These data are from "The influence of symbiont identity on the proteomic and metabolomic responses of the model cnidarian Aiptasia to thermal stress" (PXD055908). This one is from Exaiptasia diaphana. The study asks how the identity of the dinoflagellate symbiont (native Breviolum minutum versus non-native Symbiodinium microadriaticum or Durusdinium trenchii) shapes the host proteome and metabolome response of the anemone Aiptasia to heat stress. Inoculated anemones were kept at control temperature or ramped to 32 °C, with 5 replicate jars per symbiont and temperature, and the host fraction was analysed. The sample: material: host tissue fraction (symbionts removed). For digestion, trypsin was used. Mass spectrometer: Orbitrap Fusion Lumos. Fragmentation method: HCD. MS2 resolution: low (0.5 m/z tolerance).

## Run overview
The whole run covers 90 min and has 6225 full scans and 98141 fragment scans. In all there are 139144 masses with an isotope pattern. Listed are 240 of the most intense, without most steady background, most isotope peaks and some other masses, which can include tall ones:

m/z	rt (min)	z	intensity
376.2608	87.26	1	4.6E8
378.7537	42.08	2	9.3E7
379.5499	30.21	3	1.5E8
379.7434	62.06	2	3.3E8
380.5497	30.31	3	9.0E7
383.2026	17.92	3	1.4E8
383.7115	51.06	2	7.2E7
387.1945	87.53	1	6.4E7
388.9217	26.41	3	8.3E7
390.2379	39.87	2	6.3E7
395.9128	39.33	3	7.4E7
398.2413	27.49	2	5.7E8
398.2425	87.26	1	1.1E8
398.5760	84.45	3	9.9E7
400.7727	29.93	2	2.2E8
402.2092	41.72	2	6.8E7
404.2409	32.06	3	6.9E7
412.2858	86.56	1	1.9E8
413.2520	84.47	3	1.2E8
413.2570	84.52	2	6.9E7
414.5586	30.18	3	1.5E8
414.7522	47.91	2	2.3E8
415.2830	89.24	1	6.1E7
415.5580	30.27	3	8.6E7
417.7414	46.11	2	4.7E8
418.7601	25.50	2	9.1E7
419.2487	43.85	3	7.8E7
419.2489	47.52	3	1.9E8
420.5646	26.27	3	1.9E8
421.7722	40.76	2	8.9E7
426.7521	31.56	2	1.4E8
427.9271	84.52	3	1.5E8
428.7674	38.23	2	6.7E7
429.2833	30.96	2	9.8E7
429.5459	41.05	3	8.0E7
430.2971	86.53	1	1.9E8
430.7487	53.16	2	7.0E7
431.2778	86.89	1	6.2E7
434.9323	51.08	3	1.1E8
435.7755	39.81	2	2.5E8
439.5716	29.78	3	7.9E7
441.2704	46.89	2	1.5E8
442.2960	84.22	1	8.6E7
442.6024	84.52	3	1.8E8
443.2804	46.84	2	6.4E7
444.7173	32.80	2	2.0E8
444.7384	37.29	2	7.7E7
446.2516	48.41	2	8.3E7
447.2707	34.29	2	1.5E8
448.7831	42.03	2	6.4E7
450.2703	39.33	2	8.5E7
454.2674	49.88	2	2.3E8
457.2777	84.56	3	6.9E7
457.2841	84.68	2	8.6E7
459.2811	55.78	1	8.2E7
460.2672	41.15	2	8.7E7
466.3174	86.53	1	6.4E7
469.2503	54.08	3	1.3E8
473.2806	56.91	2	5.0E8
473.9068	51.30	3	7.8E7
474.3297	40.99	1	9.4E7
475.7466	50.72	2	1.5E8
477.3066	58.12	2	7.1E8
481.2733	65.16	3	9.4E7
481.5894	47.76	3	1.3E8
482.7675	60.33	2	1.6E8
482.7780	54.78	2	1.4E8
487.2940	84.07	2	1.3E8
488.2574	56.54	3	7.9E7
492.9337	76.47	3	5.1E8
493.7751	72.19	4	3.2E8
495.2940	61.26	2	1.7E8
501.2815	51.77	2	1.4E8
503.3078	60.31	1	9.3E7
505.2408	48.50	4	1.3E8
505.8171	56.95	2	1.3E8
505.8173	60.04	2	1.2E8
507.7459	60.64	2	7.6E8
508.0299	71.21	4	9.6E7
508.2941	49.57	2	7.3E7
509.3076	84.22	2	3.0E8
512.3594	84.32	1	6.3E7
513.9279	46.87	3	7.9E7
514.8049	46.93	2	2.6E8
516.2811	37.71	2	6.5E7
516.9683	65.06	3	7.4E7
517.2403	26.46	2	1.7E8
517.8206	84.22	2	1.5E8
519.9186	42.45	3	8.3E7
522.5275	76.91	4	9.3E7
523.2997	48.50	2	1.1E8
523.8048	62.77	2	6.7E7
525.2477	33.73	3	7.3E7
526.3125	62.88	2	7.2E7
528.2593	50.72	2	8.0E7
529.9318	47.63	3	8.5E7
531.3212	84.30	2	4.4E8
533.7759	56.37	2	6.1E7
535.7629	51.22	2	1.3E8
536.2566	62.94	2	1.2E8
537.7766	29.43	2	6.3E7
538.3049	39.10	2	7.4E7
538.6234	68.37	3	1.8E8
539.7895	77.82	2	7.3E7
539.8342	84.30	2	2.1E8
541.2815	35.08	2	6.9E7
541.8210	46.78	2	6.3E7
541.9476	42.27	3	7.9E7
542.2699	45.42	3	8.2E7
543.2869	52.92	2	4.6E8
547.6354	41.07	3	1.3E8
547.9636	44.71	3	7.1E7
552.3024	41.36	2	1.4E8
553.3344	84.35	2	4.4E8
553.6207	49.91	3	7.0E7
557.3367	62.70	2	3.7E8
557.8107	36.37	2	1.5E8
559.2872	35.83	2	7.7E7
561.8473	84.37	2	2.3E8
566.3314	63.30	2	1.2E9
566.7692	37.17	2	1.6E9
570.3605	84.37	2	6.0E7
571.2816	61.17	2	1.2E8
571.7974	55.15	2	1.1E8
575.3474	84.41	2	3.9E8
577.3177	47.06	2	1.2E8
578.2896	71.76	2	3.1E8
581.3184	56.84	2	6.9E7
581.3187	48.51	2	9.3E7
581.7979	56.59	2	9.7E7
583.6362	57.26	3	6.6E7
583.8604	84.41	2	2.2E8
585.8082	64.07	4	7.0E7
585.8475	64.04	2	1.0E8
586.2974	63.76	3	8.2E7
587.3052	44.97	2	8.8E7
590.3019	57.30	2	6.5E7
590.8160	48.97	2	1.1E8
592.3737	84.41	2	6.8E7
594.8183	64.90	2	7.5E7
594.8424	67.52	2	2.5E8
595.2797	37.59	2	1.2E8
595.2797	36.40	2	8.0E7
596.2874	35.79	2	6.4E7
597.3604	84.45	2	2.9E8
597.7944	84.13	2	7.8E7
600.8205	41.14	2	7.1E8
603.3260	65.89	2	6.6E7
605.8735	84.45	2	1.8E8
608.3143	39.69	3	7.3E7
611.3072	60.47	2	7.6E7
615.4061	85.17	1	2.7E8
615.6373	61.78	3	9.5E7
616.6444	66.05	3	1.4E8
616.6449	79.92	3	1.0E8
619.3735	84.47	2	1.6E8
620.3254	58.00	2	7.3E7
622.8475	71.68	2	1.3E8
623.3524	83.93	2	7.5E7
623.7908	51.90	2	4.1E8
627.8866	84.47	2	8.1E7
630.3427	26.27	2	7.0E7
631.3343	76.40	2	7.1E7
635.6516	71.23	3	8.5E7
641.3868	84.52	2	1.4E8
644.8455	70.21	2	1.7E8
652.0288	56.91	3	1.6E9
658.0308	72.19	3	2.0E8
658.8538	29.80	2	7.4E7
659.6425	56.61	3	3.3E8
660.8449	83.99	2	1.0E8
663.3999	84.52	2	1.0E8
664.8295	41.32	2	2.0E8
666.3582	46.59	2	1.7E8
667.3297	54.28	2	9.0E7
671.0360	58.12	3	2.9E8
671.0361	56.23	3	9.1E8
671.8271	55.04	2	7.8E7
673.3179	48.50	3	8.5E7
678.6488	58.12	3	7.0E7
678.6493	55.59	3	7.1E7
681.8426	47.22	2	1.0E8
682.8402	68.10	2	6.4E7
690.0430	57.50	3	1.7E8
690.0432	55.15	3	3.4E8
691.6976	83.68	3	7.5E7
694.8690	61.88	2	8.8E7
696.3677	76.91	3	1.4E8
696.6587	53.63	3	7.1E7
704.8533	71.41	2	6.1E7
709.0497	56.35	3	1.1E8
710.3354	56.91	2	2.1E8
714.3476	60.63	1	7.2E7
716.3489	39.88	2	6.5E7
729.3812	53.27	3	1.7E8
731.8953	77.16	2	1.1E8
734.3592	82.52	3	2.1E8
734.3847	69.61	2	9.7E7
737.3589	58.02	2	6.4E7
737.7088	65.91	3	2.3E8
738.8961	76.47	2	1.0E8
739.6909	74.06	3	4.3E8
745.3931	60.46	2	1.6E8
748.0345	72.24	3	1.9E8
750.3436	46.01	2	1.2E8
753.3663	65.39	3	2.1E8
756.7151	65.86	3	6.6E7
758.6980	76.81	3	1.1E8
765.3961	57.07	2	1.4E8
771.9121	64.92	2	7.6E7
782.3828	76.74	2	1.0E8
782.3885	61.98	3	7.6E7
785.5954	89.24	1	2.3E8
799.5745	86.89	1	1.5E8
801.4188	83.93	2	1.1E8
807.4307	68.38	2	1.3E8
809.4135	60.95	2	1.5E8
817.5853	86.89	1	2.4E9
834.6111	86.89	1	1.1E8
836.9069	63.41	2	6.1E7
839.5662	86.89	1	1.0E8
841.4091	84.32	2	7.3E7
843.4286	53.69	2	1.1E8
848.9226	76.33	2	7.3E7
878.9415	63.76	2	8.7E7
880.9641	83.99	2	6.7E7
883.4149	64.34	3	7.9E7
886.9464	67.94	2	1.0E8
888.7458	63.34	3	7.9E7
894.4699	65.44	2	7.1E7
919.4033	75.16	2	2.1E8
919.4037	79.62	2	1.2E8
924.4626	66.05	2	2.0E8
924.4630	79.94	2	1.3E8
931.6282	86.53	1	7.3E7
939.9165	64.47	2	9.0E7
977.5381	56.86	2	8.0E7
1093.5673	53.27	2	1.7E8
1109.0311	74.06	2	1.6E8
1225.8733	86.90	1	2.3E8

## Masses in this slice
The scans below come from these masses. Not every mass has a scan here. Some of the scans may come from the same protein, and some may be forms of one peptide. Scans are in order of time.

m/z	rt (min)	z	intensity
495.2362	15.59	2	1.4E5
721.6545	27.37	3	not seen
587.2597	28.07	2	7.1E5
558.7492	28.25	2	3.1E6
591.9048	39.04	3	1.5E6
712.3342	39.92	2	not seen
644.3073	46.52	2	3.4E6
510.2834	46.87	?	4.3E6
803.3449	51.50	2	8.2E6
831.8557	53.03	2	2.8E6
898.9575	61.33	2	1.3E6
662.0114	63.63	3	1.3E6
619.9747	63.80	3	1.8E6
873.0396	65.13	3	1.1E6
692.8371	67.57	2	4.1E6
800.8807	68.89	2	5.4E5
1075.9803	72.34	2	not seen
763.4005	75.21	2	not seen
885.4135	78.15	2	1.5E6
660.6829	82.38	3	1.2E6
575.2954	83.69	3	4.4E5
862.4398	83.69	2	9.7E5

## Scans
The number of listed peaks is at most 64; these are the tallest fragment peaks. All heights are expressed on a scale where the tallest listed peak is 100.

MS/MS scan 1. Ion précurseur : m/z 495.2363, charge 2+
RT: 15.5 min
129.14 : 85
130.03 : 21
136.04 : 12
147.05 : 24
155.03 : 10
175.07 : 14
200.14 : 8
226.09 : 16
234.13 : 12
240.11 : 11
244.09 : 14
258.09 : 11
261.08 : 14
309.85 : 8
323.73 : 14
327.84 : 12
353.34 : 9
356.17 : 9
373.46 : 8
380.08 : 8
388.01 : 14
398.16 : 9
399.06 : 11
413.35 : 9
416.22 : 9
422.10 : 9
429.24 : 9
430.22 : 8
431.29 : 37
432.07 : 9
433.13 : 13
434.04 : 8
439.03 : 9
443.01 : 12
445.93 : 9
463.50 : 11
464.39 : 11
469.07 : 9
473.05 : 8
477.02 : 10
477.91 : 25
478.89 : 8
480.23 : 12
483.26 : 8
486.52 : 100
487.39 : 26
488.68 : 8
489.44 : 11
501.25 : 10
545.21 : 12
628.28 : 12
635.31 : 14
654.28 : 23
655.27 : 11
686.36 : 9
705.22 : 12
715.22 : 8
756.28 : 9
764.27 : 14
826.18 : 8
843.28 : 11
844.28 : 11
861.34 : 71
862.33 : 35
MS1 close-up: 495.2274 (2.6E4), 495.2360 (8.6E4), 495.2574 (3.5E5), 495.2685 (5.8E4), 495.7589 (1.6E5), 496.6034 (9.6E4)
What each peak is: 129.14 [y1-H2O], 147.05 [y1], 244.09 [y2-NH3], 261.08 [y2], 353.34 [y5++], 380.08 [y3-H2O], 398.16 [y3], 431.29 [y7++], 486.52 [p-H2O++], 545.21 [y4], 705.22 [y5], 826.18 [b7-NH3], 843.28 [b7], 861.34 [y7], 862.33 [y7 iso1]
Suggested sequence: QGVC[+57.0215]FHNK
Confidence: 98%
Runners-up: n/a

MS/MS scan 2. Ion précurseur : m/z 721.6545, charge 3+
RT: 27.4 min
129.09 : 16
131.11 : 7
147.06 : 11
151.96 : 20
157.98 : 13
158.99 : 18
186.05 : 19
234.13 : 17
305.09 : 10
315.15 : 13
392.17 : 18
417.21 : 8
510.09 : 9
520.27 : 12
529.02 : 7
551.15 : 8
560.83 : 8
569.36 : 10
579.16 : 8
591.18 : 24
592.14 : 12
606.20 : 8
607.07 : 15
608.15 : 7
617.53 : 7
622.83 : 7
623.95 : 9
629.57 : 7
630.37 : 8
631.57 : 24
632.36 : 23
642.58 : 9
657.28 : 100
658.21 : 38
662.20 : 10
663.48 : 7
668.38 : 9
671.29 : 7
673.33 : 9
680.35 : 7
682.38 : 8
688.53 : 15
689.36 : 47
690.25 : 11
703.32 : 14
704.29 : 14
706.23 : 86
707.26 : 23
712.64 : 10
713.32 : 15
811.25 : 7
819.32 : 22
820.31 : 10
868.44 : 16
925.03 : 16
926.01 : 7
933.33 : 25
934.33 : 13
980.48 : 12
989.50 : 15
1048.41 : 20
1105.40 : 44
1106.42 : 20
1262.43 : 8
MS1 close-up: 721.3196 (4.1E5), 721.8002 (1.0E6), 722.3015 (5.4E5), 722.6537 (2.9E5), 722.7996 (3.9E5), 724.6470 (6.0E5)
What each peak is: 129.09 [y1-H2O], 147.06 [y1], 157.98 [a2 or b3++], 186.05 [b2], 234.13 [y2], 305.09 [y3], 315.15 [b3], 392.17 [y4], 622.83 [y13-H2O++], 657.28 [b6], 658.21 [b6 iso1], 662.20 [y7-NH3], 680.35 [y14-H2O++], 689.36 [y14++], 811.25 [y16++], 868.44 [y17++], 925.03 [y18++], 989.50 [y19++], 1262.43 [y13]
Suggested sequence: NAEINDEDPGKDDAEASSASK
Confidence: 90%
Runners-up: n/a

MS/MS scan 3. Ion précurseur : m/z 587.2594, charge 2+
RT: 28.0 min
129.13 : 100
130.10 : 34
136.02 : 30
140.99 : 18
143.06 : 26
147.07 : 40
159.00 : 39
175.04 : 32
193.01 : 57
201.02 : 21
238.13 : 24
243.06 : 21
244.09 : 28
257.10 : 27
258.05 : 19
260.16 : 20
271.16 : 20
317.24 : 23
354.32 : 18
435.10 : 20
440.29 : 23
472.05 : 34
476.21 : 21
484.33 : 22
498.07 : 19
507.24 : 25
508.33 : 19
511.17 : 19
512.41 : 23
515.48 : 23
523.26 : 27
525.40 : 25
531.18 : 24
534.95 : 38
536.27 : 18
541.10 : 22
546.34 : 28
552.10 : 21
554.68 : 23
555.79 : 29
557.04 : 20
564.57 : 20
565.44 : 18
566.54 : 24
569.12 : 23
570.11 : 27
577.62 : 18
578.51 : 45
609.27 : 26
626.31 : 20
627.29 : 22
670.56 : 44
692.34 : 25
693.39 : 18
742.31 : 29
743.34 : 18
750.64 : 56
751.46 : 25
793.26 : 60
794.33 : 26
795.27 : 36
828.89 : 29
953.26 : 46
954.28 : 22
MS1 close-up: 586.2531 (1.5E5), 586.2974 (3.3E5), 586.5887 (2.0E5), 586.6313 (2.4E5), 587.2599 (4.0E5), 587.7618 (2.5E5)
What each peak is: 129.13 [y1-H2O], 136.02 [immonium Y], 147.07 [y1], 260.16 [y2], 472.05 [y7++], 515.48 [y8++], 578.51 [p-H2O++], 609.27 [y4], 795.27 [y6]
Suggested sequence: SGSM[+15.9949]DAYE[+57.0215]LK
Confidence: 55%
Runners-up: SGSM[+15.9949]D[+57.0215]AYELK, 15%

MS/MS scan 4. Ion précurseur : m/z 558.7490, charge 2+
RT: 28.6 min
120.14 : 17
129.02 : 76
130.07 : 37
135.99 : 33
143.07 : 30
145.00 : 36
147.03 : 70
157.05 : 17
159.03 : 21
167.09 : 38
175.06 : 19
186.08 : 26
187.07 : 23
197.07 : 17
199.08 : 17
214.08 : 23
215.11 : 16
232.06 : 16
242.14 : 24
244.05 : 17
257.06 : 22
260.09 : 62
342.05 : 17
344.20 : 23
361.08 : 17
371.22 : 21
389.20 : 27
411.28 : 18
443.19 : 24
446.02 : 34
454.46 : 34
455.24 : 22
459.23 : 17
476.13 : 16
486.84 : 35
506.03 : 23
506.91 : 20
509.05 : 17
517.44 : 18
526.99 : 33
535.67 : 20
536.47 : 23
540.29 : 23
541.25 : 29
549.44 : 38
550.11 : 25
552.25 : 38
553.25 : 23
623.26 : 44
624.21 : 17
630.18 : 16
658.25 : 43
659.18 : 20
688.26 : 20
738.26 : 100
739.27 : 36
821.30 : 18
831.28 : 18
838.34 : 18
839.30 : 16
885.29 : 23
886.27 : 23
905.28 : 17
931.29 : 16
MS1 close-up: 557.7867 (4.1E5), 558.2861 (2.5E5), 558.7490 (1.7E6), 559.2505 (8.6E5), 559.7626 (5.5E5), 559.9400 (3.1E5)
What each peak is: 129.02 [y1-H2O], 135.99 [immonium Y], 145.00 [b2], 147.03 [y1], 214.08 [b3-H2O], 232.06 [b3], 242.14 [y2-H2O], 260.09 [y2], 361.08 [b4-H2O], 389.20 [y3], 443.19 [y7++], 476.13 [b5-H2O], 486.84 [y8++], 549.44 [p-H2O++], 552.25 [y4], 623.26 [y5], 624.21 [y5 iso1], 738.26 [y6], 739.27 [y6 iso1], 885.29 [y7]
Suggested sequence: SGSM[+15.9949]DAYELK
Confidence: 99%
Runners-up: n/a

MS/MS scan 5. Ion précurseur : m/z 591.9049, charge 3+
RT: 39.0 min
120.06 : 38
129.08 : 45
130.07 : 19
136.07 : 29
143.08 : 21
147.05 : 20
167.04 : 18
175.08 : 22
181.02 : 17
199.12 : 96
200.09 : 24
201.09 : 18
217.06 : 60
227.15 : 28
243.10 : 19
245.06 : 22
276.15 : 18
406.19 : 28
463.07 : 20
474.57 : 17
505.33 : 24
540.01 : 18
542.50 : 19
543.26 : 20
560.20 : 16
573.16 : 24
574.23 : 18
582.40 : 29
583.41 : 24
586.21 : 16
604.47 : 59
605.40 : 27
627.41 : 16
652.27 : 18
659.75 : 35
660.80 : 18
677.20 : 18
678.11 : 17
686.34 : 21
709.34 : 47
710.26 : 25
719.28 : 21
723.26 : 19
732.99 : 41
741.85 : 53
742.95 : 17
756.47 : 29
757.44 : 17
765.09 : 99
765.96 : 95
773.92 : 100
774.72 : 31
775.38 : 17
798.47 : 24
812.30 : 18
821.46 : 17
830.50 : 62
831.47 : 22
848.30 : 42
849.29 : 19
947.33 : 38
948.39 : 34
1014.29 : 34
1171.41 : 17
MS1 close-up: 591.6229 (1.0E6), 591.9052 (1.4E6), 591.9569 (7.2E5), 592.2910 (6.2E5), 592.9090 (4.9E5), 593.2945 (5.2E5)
What each peak is: 120.06 [immonium F], 136.07 [immonium Y], 175.08 [y1], 217.06 [a2], 227.15 [b2-H2O], 245.06 [b2], 406.19 [y3], 505.33 [y4], 586.21 [p-H2O+++], 604.47 [y9++], 652.27 [y5], 686.34 [y10++], 765.09 [b12++ or y12++], 812.30 [y6], 1014.29 [y8]
Suggested sequence: DEGTYH[+57.0215]SDC[+57.0215]FVC[+57.0215]AR
Confidence: 70%
Runners-up: DEGTYHSD[+57.0215]C[+57.0215]FVC[+57.0215]AR, 5%

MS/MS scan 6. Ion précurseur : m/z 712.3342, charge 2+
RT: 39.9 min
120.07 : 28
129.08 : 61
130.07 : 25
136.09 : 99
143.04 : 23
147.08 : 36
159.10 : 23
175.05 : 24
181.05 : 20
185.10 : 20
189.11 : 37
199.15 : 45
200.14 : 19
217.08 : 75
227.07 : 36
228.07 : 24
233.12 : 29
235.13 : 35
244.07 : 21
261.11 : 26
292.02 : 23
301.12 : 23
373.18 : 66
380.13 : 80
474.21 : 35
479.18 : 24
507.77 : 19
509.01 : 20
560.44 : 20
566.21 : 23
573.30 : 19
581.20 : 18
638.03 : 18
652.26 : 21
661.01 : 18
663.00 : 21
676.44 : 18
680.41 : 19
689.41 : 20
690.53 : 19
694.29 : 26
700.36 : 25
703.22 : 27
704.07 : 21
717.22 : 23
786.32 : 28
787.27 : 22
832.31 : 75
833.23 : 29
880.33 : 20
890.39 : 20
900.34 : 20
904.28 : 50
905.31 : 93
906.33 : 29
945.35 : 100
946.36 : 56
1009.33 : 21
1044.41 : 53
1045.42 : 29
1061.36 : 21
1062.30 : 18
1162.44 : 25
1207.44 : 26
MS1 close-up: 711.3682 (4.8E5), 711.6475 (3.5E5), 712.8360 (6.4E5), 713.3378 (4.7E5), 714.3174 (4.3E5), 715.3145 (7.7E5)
What each peak is: 129.08 [y1-H2O], 136.09 [immonium Y], 147.08 [y1], 189.11 [a2], 217.08 [b2], 373.18 [y3], 380.13 [b3], 474.21 [y4], 479.18 [b4], 703.22 [p-H2O++], 717.22 [y6], 832.31 [y7], 833.23 [y7 iso1], 945.35 [y8], 946.36 [y8 iso1], 1044.41 [y9], 1045.42 [y9 iso1], 1207.44 [y10]
Suggested sequence: SEYVIDQDTPEK
Confidence: 99%
Runners-up: n/a

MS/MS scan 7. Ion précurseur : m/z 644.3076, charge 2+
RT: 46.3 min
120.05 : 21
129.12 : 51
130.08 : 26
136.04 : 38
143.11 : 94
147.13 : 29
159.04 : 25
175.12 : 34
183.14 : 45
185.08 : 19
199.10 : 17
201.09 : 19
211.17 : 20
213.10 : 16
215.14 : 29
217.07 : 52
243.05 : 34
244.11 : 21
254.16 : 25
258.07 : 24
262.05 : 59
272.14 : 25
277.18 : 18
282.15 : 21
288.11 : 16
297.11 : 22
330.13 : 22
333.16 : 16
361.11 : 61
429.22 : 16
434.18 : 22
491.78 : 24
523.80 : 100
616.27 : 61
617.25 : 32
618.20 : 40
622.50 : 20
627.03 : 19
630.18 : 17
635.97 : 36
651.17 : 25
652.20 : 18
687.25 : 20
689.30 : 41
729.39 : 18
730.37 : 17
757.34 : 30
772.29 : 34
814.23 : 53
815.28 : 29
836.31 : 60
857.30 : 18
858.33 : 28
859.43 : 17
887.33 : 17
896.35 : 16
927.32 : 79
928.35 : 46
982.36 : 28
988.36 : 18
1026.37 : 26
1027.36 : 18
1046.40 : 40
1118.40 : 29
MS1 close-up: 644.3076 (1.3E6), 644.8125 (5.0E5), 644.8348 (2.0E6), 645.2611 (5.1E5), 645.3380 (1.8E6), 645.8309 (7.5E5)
What each peak is: 129.12 [y1-H2O], 136.04 [immonium Y], 147.13 [y1], 258.07 [y2-H2O], 262.05 [b2], 333.16 [a3], 361.11 [b3], 651.17 [y5], 814.23 [y6], 815.28 [y6 iso1], 927.32 [y7], 928.35 [y7 iso1], 1026.37 [y8], 1027.36 [y8 iso1]
Suggested sequence: M[+15.9949]NVLYNNFEK
Confidence: 99%
Runners-up: n/a

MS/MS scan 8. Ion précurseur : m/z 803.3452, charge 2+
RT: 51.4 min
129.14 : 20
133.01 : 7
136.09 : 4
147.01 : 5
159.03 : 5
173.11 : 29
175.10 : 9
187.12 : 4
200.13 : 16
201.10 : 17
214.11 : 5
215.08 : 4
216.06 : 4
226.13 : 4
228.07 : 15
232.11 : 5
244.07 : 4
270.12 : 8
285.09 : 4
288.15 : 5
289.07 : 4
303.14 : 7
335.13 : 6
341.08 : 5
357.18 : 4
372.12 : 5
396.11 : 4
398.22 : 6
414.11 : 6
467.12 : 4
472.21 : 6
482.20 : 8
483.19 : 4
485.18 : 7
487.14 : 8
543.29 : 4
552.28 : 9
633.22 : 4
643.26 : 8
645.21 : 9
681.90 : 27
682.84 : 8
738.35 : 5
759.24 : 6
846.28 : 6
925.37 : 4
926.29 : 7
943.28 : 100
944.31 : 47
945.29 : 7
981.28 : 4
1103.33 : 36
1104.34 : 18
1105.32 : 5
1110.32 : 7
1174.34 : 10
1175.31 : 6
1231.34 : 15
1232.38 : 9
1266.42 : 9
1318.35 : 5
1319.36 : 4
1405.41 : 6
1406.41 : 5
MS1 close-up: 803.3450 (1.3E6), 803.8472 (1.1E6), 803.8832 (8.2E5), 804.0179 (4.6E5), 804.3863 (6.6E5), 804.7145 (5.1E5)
What each peak is: 136.09 [immonium Y], 173.11 [a2], 175.10 [y1], 201.10 [b2], 270.12 [b3-H2O], 288.15 [b3], 335.13 [y2], 357.18 [b4-H2O], 414.11 [b5-H2O], 472.21 [y7++], 482.20 [y3], 485.18 [b6-H2O], 552.28 [y8++], 645.21 [y4], 759.24 [y5], 846.28 [y6], 925.37 [y7-H2O], 926.29 [y7-NH3], 943.28 [y7], 944.31 [y7 iso1], 1103.33 [y8], 1104.34 [y8 iso1], 1174.34 [y9], 1175.31 [y9 iso1], 1231.34 [y10], 1232.38 [y10 iso1], 1318.35 [y11], 1319.36 [y11 iso1], 1405.41 [y12], 1406.41 [y12 iso1]
Suggested sequence: SLSSGAC[+57.0215]PSNYFC[+57.0215]R
Confidence: 99%
Runners-up: n/a

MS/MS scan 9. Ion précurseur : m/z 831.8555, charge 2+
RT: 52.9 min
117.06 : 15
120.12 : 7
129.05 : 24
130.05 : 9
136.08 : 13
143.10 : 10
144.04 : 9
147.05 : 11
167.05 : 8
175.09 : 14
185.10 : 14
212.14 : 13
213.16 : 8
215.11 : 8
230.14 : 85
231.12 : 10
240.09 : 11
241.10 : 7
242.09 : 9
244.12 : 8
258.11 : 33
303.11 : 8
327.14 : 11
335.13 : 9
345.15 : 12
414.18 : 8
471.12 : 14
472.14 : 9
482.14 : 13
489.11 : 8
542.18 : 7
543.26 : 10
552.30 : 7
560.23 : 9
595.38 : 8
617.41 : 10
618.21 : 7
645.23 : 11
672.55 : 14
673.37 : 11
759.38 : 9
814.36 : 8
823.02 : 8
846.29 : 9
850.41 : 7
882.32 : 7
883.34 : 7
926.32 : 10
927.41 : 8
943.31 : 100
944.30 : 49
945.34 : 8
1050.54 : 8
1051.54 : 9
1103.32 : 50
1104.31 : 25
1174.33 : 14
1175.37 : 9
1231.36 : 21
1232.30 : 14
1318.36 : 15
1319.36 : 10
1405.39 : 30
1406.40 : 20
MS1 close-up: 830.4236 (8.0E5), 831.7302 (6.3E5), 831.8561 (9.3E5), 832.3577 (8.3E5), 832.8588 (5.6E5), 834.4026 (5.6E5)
Against scan 8, the neutral mass is about 57.02 Da heavier. Shared peaks include that scan's y6, y7, y8, y8++, y9, y10, y11 and y12. Moved by the same mass: scan 8's b2 to 258.11, b3 to 345.15.
What each peak is: 117.06 [a1], 120.12 [immonium F], 136.08 [immonium Y], 175.09 [y1], 230.14 [a2], 240.09 [b2-H2O], 258.11 [b2], 327.14 [b3-H2O], 335.13 [y2], 345.15 [b3], 414.18 [b4-H2O], 471.12 [b5-H2O], 482.14 [y3], 489.11 [b5], 542.18 [b6-H2O], 552.30 [y8++], 560.23 [b6], 645.23 [y4], 759.38 [y5], 823.02 [p-H2O++], 846.29 [y6], 926.32 [y7-NH3], 943.31 [y7], 944.30 [y7 iso1], 1103.32 [y8], 1104.31 [y8 iso1], 1174.33 [y9], 1175.37 [y9 iso1], 1231.36 [y10], 1232.30 [y10 iso1], 1318.36 [y11], 1319.36 [y11 iso1], 1405.39 [y12], 1406.40 [y12 iso1]
Suggested sequence: [+57.0215]-SLSSGAC[+57.0215]PSNYFC[+57.0215]R
Confidence: 55%
Runners-up: n/a

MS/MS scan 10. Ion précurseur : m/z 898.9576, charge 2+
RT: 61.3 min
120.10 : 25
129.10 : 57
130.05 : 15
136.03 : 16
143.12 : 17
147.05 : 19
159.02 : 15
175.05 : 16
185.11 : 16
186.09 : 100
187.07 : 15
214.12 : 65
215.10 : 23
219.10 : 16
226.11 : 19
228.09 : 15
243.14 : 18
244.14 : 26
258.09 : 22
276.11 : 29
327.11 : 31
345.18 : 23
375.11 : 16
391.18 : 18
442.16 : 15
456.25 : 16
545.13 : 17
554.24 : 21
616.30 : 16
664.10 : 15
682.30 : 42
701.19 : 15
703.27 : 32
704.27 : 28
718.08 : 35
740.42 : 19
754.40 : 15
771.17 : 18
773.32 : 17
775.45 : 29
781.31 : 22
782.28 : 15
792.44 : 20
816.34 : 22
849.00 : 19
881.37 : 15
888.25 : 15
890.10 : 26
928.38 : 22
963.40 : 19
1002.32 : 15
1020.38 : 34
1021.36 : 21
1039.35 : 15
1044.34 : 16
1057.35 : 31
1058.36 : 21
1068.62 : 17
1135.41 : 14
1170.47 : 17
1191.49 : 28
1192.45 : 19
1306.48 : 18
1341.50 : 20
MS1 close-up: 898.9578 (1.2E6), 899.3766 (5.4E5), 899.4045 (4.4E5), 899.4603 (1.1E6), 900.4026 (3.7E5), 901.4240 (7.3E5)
What each peak is: 120.10 [immonium F], 129.10 [y1-H2O], 136.03 [immonium Y], 147.05 [y1], 186.09 [a2], 214.12 [b2], 258.09 [y2-H2O], 276.11 [y2], 327.11 [b3], 391.18 [y3], 456.25 [b4], 554.24 [y4], 682.30 [y5], 740.42 [b7], 781.31 [y6], 792.44 [y13++], 890.10 [p-H2O++], 928.38 [y7], 1057.35 [y8], 1058.36 [y8 iso1], 1170.47 [y9], 1341.50 [y11]
Suggested sequence: NVLEGNIEFVKYDEK
Confidence: 99%
Runners-up: n/a

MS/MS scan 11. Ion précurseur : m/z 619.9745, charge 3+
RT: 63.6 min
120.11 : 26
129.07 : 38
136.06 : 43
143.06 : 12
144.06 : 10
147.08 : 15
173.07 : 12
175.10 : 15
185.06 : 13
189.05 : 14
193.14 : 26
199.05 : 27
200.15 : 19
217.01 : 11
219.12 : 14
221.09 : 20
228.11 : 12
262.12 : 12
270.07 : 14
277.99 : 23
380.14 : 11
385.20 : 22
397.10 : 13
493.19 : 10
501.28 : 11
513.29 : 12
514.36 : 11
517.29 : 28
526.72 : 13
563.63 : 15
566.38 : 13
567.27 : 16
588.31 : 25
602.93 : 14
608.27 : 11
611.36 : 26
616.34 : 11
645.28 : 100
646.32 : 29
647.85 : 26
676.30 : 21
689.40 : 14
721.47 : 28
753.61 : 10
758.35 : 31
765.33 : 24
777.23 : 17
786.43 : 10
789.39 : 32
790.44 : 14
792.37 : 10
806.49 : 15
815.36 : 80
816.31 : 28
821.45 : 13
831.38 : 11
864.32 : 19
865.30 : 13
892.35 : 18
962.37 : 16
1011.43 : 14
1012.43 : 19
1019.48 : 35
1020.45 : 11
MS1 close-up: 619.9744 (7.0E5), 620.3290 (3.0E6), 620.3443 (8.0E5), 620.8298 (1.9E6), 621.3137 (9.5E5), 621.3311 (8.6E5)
What each peak is: 136.06 [immonium Y], 175.10 [y1], 189.05 [a2], 199.05 [b2-H2O], 217.01 [b2], 270.07 [b3-H2O or y2-H2O], 385.20 [y3], 513.29 [y4], 566.38 [y9++], 647.85 [y10++], 676.30 [y5], 721.47 [y11++], 789.39 [y6], 790.44 [y6 iso1], 821.45 [y13++]
Suggested sequence: DTAEM[+15.9949]YDNILYKPLR
Confidence: 99%
Runners-up: n/a

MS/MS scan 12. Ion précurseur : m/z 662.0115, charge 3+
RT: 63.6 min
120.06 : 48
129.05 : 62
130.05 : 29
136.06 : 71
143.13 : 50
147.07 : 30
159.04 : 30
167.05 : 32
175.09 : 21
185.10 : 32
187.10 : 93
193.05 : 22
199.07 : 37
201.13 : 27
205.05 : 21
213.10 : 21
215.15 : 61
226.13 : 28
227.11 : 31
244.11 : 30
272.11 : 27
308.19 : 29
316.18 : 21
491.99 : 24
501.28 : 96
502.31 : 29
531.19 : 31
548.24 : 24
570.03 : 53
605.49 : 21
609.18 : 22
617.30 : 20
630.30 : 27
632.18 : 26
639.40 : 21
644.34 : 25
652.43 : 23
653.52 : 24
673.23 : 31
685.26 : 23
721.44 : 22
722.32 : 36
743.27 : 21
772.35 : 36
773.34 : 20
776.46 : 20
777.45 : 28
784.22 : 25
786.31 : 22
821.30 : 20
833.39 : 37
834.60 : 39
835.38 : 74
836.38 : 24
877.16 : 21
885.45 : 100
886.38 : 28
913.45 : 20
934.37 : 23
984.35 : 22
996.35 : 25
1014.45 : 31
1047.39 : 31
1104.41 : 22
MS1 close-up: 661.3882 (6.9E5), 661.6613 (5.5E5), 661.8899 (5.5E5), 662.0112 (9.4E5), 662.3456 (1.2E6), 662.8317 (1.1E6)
What each peak is: 120.06 [immonium F], 167.05 [y3++], 175.09 [y1], 187.10 [a2], 215.15 [b2], 316.18 [b3], 501.28 [y5], 502.31 [y5 iso1], 673.23 [y7], 685.26 [b13++], 772.35 [y8], 773.34 [y8 iso1], 776.46 [b7], 777.45 [y15-H2O++], 786.31 [y15++], 835.38 [y16++], 885.45 [y9 or y17++]
Suggested sequence: TLTPDFTSHVIVGDPAASR
Confidence: 99%
Runners-up: n/a

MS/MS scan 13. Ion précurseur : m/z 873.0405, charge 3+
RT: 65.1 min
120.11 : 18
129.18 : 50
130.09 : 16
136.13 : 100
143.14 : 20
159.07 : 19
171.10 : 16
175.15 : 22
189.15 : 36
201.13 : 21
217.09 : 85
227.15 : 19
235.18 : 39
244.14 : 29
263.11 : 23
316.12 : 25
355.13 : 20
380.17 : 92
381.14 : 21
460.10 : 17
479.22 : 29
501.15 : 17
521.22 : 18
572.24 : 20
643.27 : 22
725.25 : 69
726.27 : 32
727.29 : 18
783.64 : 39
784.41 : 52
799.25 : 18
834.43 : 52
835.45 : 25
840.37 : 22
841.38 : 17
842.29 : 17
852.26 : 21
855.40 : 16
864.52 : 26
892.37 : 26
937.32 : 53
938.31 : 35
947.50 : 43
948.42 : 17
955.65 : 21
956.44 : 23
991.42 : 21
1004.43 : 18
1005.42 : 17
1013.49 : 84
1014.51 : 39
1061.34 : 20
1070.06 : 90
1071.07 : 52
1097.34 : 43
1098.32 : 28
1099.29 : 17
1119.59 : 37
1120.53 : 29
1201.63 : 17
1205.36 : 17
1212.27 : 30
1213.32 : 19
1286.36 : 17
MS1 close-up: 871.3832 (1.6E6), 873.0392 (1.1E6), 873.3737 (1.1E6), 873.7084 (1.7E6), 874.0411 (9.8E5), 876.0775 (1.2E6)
Relative to scan 6, this peptide measures about 1193.45 Da heavier. Recurring here: that scan's b2, b3 and b4.
What each peak is: 120.11 [immonium F], 136.13 [immonium Y], 159.07 [immonium W], 175.15 [y1], 189.15 [a2], 217.09 [b2], 380.17 [b3], 381.14 [b3 iso1], 479.22 [b4], 521.22 [y3], 725.25 [y5], 726.27 [y5 iso1], 783.64 [y12++], 834.43 [y13++], 840.37 [y6], 937.32 [y7], 938.31 [y7 iso1], 955.65 [y15++], 1004.43 [y16-H2O++], 1013.49 [y16++], 1070.06 [y17++], 1097.34 [y8], 1098.32 [y8 iso1], 1119.59 [y18++], 1212.27 [y9], 1213.32 [y9 iso1]
Suggested sequence: SEYVIDQDTPEKDC[+57.0215]PDGFWC[+57.0215]R
Confidence: 99%
Runners-up: n/a

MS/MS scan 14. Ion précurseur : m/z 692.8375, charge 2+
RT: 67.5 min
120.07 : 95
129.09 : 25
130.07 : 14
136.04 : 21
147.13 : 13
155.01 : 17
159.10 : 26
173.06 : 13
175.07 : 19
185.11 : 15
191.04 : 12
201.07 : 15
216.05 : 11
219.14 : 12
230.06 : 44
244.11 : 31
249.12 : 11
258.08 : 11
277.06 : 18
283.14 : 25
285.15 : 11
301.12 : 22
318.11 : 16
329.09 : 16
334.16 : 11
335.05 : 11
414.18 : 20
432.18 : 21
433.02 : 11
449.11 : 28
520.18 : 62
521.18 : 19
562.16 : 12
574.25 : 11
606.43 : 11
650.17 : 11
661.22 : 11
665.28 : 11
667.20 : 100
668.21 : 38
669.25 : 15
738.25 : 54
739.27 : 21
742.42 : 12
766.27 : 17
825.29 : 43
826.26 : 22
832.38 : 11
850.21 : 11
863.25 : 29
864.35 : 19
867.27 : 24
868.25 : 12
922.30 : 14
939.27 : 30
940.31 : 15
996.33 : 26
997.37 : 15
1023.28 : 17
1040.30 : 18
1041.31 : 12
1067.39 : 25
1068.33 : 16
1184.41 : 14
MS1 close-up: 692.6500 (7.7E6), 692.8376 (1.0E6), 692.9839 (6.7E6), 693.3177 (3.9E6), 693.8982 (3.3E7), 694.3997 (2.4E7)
What each peak is: 120.07 [immonium F], 129.09 [y1-H2O], 147.13 [y1], 318.11 [b3], 665.28 [y5], 867.27 [y7 or b8], 996.33 [y8 or b9], 1067.39 [y9], 1068.33 [y9 iso1]
Suggested sequence: LGFAESDFEEIK
Confidence: 90%
Runners-up: n/a

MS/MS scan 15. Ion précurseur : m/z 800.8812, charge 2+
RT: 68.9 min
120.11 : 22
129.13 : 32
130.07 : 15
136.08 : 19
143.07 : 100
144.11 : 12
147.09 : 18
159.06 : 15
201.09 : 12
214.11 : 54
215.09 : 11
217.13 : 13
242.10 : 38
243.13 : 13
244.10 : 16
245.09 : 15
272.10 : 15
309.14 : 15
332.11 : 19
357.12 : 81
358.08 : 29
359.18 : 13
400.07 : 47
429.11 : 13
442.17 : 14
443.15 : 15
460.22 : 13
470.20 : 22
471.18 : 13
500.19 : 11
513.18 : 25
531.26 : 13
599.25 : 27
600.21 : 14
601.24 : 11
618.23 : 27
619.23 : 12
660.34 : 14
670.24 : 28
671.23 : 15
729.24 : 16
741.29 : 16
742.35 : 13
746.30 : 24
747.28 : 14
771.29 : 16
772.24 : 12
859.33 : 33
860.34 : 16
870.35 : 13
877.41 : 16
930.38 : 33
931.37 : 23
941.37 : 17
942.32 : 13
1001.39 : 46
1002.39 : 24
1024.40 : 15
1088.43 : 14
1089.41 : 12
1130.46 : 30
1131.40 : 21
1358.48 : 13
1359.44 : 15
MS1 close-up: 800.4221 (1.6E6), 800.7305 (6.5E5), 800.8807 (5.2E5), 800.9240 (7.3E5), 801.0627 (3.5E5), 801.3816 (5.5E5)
What each peak is: 120.11 [immonium F], 129.13 [y1-H2O], 147.09 [y1], 244.10 [a2 or y2-H2O], 272.10 [b2], 400.07 [b3], 513.18 [b4], 660.34 [b5], 771.29 [y6], 870.35 [y7], 941.37 [y8], 942.32 [y8 iso1], 1088.43 [y9], 1089.41 [y9 iso1]
Suggested sequence: [-17.0265]-QC[+57.0215]QLFAVSM[+15.9949]KFDK
Confidence: 99%
Runners-up: n/a

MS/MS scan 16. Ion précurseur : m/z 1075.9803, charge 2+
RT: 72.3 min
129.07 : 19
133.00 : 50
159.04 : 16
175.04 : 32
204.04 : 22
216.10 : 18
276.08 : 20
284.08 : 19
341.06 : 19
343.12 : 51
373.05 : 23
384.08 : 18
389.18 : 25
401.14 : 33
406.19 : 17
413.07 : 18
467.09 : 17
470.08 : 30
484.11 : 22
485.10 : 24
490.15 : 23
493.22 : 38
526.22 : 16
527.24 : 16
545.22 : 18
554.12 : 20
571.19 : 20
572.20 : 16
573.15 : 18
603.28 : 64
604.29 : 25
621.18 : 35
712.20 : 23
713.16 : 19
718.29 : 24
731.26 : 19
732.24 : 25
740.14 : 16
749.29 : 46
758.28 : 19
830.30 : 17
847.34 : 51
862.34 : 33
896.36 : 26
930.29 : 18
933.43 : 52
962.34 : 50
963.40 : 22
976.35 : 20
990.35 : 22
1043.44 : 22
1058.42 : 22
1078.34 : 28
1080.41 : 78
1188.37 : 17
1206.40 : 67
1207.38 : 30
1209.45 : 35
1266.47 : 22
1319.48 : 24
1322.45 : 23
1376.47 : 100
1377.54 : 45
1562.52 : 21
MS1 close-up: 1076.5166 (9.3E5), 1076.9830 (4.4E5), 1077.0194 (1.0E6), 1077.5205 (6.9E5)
What each peak is: 159.04 [immonium W], 175.04 [y1], 276.08 [y2], 373.05 [a5], 384.08 [b5-NH3], 389.18 [y3], 401.14 [b5], 484.11 [b6-H2O], 485.10 [b6-NH3], 490.15 [y4], 571.19 [b7-H2O], 603.28 [y5], 604.29 [y5 iso1], 718.29 [y6], 758.28 [b8-NH3], 830.30 [y7-NH3], 847.34 [y7], 933.43 [y16++], 962.34 [y8], 963.40 [y8 iso1], 1206.40 [y10], 1207.38 [y10 iso1], 1319.48 [y11], 1376.47 [y12], 1377.54 [y12 iso1], 1562.52 [y13]
Suggested sequence: GGDGNTSWGLEDDEDLTLTR
Confidence: 99%
Runners-up: n/a

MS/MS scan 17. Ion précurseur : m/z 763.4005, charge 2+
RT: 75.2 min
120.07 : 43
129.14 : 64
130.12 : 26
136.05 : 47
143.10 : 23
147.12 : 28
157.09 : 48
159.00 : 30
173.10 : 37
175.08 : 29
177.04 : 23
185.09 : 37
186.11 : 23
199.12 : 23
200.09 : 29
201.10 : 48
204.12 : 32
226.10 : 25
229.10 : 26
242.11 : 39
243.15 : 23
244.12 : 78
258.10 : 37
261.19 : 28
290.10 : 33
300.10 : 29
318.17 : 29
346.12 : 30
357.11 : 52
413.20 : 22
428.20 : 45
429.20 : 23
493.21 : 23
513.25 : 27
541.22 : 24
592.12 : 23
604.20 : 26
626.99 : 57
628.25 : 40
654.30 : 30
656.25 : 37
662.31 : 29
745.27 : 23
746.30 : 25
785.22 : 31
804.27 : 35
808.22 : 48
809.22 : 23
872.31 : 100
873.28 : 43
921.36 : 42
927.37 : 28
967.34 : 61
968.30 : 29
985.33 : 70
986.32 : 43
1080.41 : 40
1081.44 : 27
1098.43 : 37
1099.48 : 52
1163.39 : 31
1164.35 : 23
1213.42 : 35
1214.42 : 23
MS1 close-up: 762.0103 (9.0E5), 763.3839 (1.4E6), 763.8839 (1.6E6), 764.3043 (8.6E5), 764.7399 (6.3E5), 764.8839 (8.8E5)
What each peak is: 120.07 [immonium F], 129.14 [y1-H2O], 136.05 [immonium Y], 147.12 [y1], 177.04 [a2], 261.19 [y2], 290.10 [a3], 300.10 [b3-H2O], 318.17 [b3], 428.20 [b4-H2O], 541.22 [b5-H2O], 604.20 [y5], 804.27 [y7], 967.34 [y8], 968.30 [y8 iso1], 1080.41 [y9], 1081.44 [y9 iso1]
Suggested sequence: GFIQLYSLDEVNK
Confidence: 99%
Runners-up: n/a

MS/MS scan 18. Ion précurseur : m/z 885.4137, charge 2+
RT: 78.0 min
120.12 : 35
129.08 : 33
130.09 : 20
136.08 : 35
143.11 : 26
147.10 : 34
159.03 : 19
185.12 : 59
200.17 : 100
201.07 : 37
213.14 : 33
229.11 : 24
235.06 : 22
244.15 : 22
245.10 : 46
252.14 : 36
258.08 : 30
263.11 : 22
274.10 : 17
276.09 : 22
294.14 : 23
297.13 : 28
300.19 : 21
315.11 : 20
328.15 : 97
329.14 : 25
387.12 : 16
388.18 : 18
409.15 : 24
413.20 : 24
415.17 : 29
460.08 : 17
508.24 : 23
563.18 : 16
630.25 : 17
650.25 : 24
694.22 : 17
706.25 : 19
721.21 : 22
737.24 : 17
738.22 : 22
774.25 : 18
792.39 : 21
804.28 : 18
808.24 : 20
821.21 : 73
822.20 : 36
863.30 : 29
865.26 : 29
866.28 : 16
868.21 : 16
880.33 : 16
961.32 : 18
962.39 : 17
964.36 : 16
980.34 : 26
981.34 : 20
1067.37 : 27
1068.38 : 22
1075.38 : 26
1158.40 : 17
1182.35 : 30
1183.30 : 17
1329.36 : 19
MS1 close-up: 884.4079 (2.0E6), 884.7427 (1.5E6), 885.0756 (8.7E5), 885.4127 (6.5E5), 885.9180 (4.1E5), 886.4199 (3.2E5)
What each peak is: 120.12 [immonium F], 129.08 [y1-H2O], 147.10 [y1], 185.12 [a2], 213.14 [b2], 276.09 [y2-H2O], 294.14 [y2], 300.19 [a3], 328.15 [b3], 409.15 [y3], 413.20 [a4], 508.24 [y4], 694.22 [y6], 808.24 [y7], 865.26 [y8], 866.28 [y8 iso1], 980.34 [y9], 981.34 [y9 iso1], 1067.37 [y10], 1068.38 [y10 iso1], 1182.35 [y11], 1183.30 [y11 iso1], 1329.36 [y12]
Suggested sequence: VIDIFDSDGNGEVDFK
Confidence: 99%
Runners-up: n/a

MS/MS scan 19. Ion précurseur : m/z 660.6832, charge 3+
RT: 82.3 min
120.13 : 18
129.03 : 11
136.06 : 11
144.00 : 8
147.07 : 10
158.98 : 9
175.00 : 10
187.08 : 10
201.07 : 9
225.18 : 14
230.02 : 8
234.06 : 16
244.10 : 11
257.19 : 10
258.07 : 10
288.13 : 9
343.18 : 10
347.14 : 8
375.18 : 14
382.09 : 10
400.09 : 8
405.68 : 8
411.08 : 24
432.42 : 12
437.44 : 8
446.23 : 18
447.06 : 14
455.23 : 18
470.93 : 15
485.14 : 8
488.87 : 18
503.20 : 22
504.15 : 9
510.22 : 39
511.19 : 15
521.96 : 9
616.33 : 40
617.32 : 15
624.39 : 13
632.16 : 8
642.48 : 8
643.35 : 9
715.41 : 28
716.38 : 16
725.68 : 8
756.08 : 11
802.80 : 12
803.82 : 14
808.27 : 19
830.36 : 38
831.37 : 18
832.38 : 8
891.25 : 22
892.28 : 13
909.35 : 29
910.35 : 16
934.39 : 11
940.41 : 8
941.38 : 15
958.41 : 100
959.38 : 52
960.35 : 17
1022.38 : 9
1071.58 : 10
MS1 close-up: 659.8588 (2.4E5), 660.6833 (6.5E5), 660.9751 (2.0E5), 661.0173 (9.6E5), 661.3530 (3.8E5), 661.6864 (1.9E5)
What each peak is: 158.98 [immonium W], 175.00 [y1], 288.13 [y2], 375.18 [y3], 411.08 [b3], 446.23 [b8-H2O++], 455.23 [b8++], 503.20 [y4], 504.15 [y4 iso1], 510.22 [b4], 511.19 [b4 iso1], 616.33 [y5], 617.32 [y5 iso1], 624.39 [b11-H2O++], 715.41 [y6], 716.38 [y6 iso1], 803.82 [b14++], 808.27 [b7], 830.36 [y7], 831.37 [y7 iso1], 909.35 [b8], 910.35 [b8 iso1], 940.41 [y8-H2O], 941.38 [y8-NH3], 958.41 [y8], 959.38 [y8 iso1], 1022.38 [b9], 1071.58 [y9]
Suggested sequence: SHWVPSNTIQDVLQSIR
Confidence: 99%
Runners-up: n/a

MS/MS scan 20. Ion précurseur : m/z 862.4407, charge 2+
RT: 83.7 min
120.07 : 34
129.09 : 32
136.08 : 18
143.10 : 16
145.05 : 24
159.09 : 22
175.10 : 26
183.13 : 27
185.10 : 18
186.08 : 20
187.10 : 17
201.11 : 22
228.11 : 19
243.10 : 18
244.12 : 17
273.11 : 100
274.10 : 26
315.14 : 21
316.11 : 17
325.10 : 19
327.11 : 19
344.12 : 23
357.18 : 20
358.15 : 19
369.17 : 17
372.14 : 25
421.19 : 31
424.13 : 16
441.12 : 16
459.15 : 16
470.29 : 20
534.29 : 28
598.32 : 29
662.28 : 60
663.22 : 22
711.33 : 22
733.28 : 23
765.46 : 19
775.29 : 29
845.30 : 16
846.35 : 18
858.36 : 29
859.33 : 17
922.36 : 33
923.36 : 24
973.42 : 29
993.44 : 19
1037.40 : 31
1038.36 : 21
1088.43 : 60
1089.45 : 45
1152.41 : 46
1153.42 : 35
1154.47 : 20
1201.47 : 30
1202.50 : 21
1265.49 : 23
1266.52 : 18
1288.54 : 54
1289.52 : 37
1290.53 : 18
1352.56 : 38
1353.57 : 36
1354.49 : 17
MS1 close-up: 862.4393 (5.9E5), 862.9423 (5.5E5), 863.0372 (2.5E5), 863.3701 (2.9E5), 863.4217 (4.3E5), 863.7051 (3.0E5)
What each peak is: 120.07 [immonium F], 145.05 [b2], 175.10 [y1], 273.11 [b3], 344.12 [a4], 372.14 [b4], 421.19 [y3], 441.12 [b5-H2O], 459.15 [b5], 534.29 [y4], 662.28 [y5], 663.22 [y5 iso1], 775.29 [y6], 922.36 [y7], 923.36 [y7 iso1], 1037.40 [y8], 1038.36 [y8 iso1], 1152.41 [y9], 1153.42 [y9 iso1], 1265.49 [y10], 1266.52 [y10 iso1], 1352.56 [y11], 1353.57 [y11 iso1]
Suggested sequence: SGQVSLDDFIQIM[+15.9949]VR
Confidence: 99%
Runners-up: n/a

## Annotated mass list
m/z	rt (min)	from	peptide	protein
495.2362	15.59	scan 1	QGVC[+57.0215]FHNK	EGF-like domain-containing protein (A0A913XUV1)
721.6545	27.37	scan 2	NAEINDEDPGKDDAEASSASK	Uncharacterized protein (A0A913WUZ6)
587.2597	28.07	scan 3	SGSM[+15.9949]DAYE[+57.0215]LK (uncertain)	Uncharacterized protein (A0A913X0D8), if the peptide is right
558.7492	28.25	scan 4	SGSM[+15.9949]DAYELK	Uncharacterized protein (A0A913X0D8)
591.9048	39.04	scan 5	DEGTYH[+57.0215]SDC[+57.0215]FVC[+57.0215]AR (uncertain)	LIM zinc-binding domain-containing protein (A0A913WX82), if the peptide is right
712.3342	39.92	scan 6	SEYVIDQDTPEK	Uncharacterized protein (A0A913Y9I5)
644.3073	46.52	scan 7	M[+15.9949]NVLYNNFEK	Uncharacterized protein (A0A913X0D8)
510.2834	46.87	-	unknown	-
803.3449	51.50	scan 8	SLSSGAC[+57.0215]PSNYFC[+57.0215]R	Uncharacterized protein (A0A913Y9I5)
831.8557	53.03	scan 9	[+57.0215]-SLSSGAC[+57.0215]PSNYFC[+57.0215]R (uncertain)	Uncharacterized protein (A0A913Y9I5), if the peptide is right
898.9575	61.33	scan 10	NVLEGNIEFVKYDEK	LIM zinc-binding domain-containing protein (A0A913WX82)
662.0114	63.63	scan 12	TLTPDFTSHVIVGDPAASR	Uncharacterized protein (A0A913X909)
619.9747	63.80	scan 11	DTAEM[+15.9949]YDNILYKPLR	Uncharacterized protein (A0A913WUZ6)
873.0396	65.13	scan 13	SEYVIDQDTPEKDC[+57.0215]PDGFWC[+57.0215]R	Uncharacterized protein (A0A913Y9I5)
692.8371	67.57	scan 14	LGFAESDFEEIK	Uncharacterized protein (A0A913WUZ6)
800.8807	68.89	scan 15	[-17.0265]-QC[+57.0215]QLFAVSM[+15.9949]KFDK	EGF-like domain-containing protein (A0A913XUV1)
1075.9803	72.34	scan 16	GGDGNTSWGLEDDEDLTLTR	UBC core domain-containing protein (A0A913XPV6)
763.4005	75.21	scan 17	GFIQLYSLDEVNK	Uncharacterized protein (A0A913X909)
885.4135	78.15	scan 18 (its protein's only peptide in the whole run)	VIDIFDSDGNGEVDFK	EF-hand domain-containing protein (A0A913XNE5) (rests on one peptide)
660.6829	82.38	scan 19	SHWVPSNTIQDVLQSIR	UBC core domain-containing protein (A0A913XPV6)
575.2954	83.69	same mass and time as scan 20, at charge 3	SGQVSLDDFIQIM[+15.9949]VR	Uncharacterized protein (A0A913X0D8)
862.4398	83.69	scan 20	SGQVSLDDFIQIM[+15.9949]VR	Uncharacterized protein (A0A913X0D8)

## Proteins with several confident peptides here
- Scans 1 and 15: 2 peptides of EGF-like domain-containing protein (A0A913XUV1). These scans cover residues 91-98 and 240-252 of its 297 residues.
- Scans 2, 11 and 14: 3 peptides of Uncharacterized protein (A0A913WUZ6). These scans cover residues 117-137, 360-374 and 399-410 of its 493 residues.
- Scans 4, 7 and 20: 3 peptides of Uncharacterized protein (A0A913X0D8). These scans cover residues 585-594 and 620-644 of its 665 residues. Scan 3 may belong here too.
- Scans 6, 8 and 13: 3 peptides of Uncharacterized protein (A0A913Y9I5). These scans cover residues 226-239 and 241-261 of its 308 residues. Scan 9 may belong here too.
- Scans 12 and 17: 2 peptides of Uncharacterized protein (A0A913X909). These scans cover residues 76-94 and 291-303 of its 337 residues.
- Scans 16 and 19: 2 peptides of UBC core domain-containing protein (A0A913XPV6). These scans cover residues 26-45 and 108-124 of its 144 residues.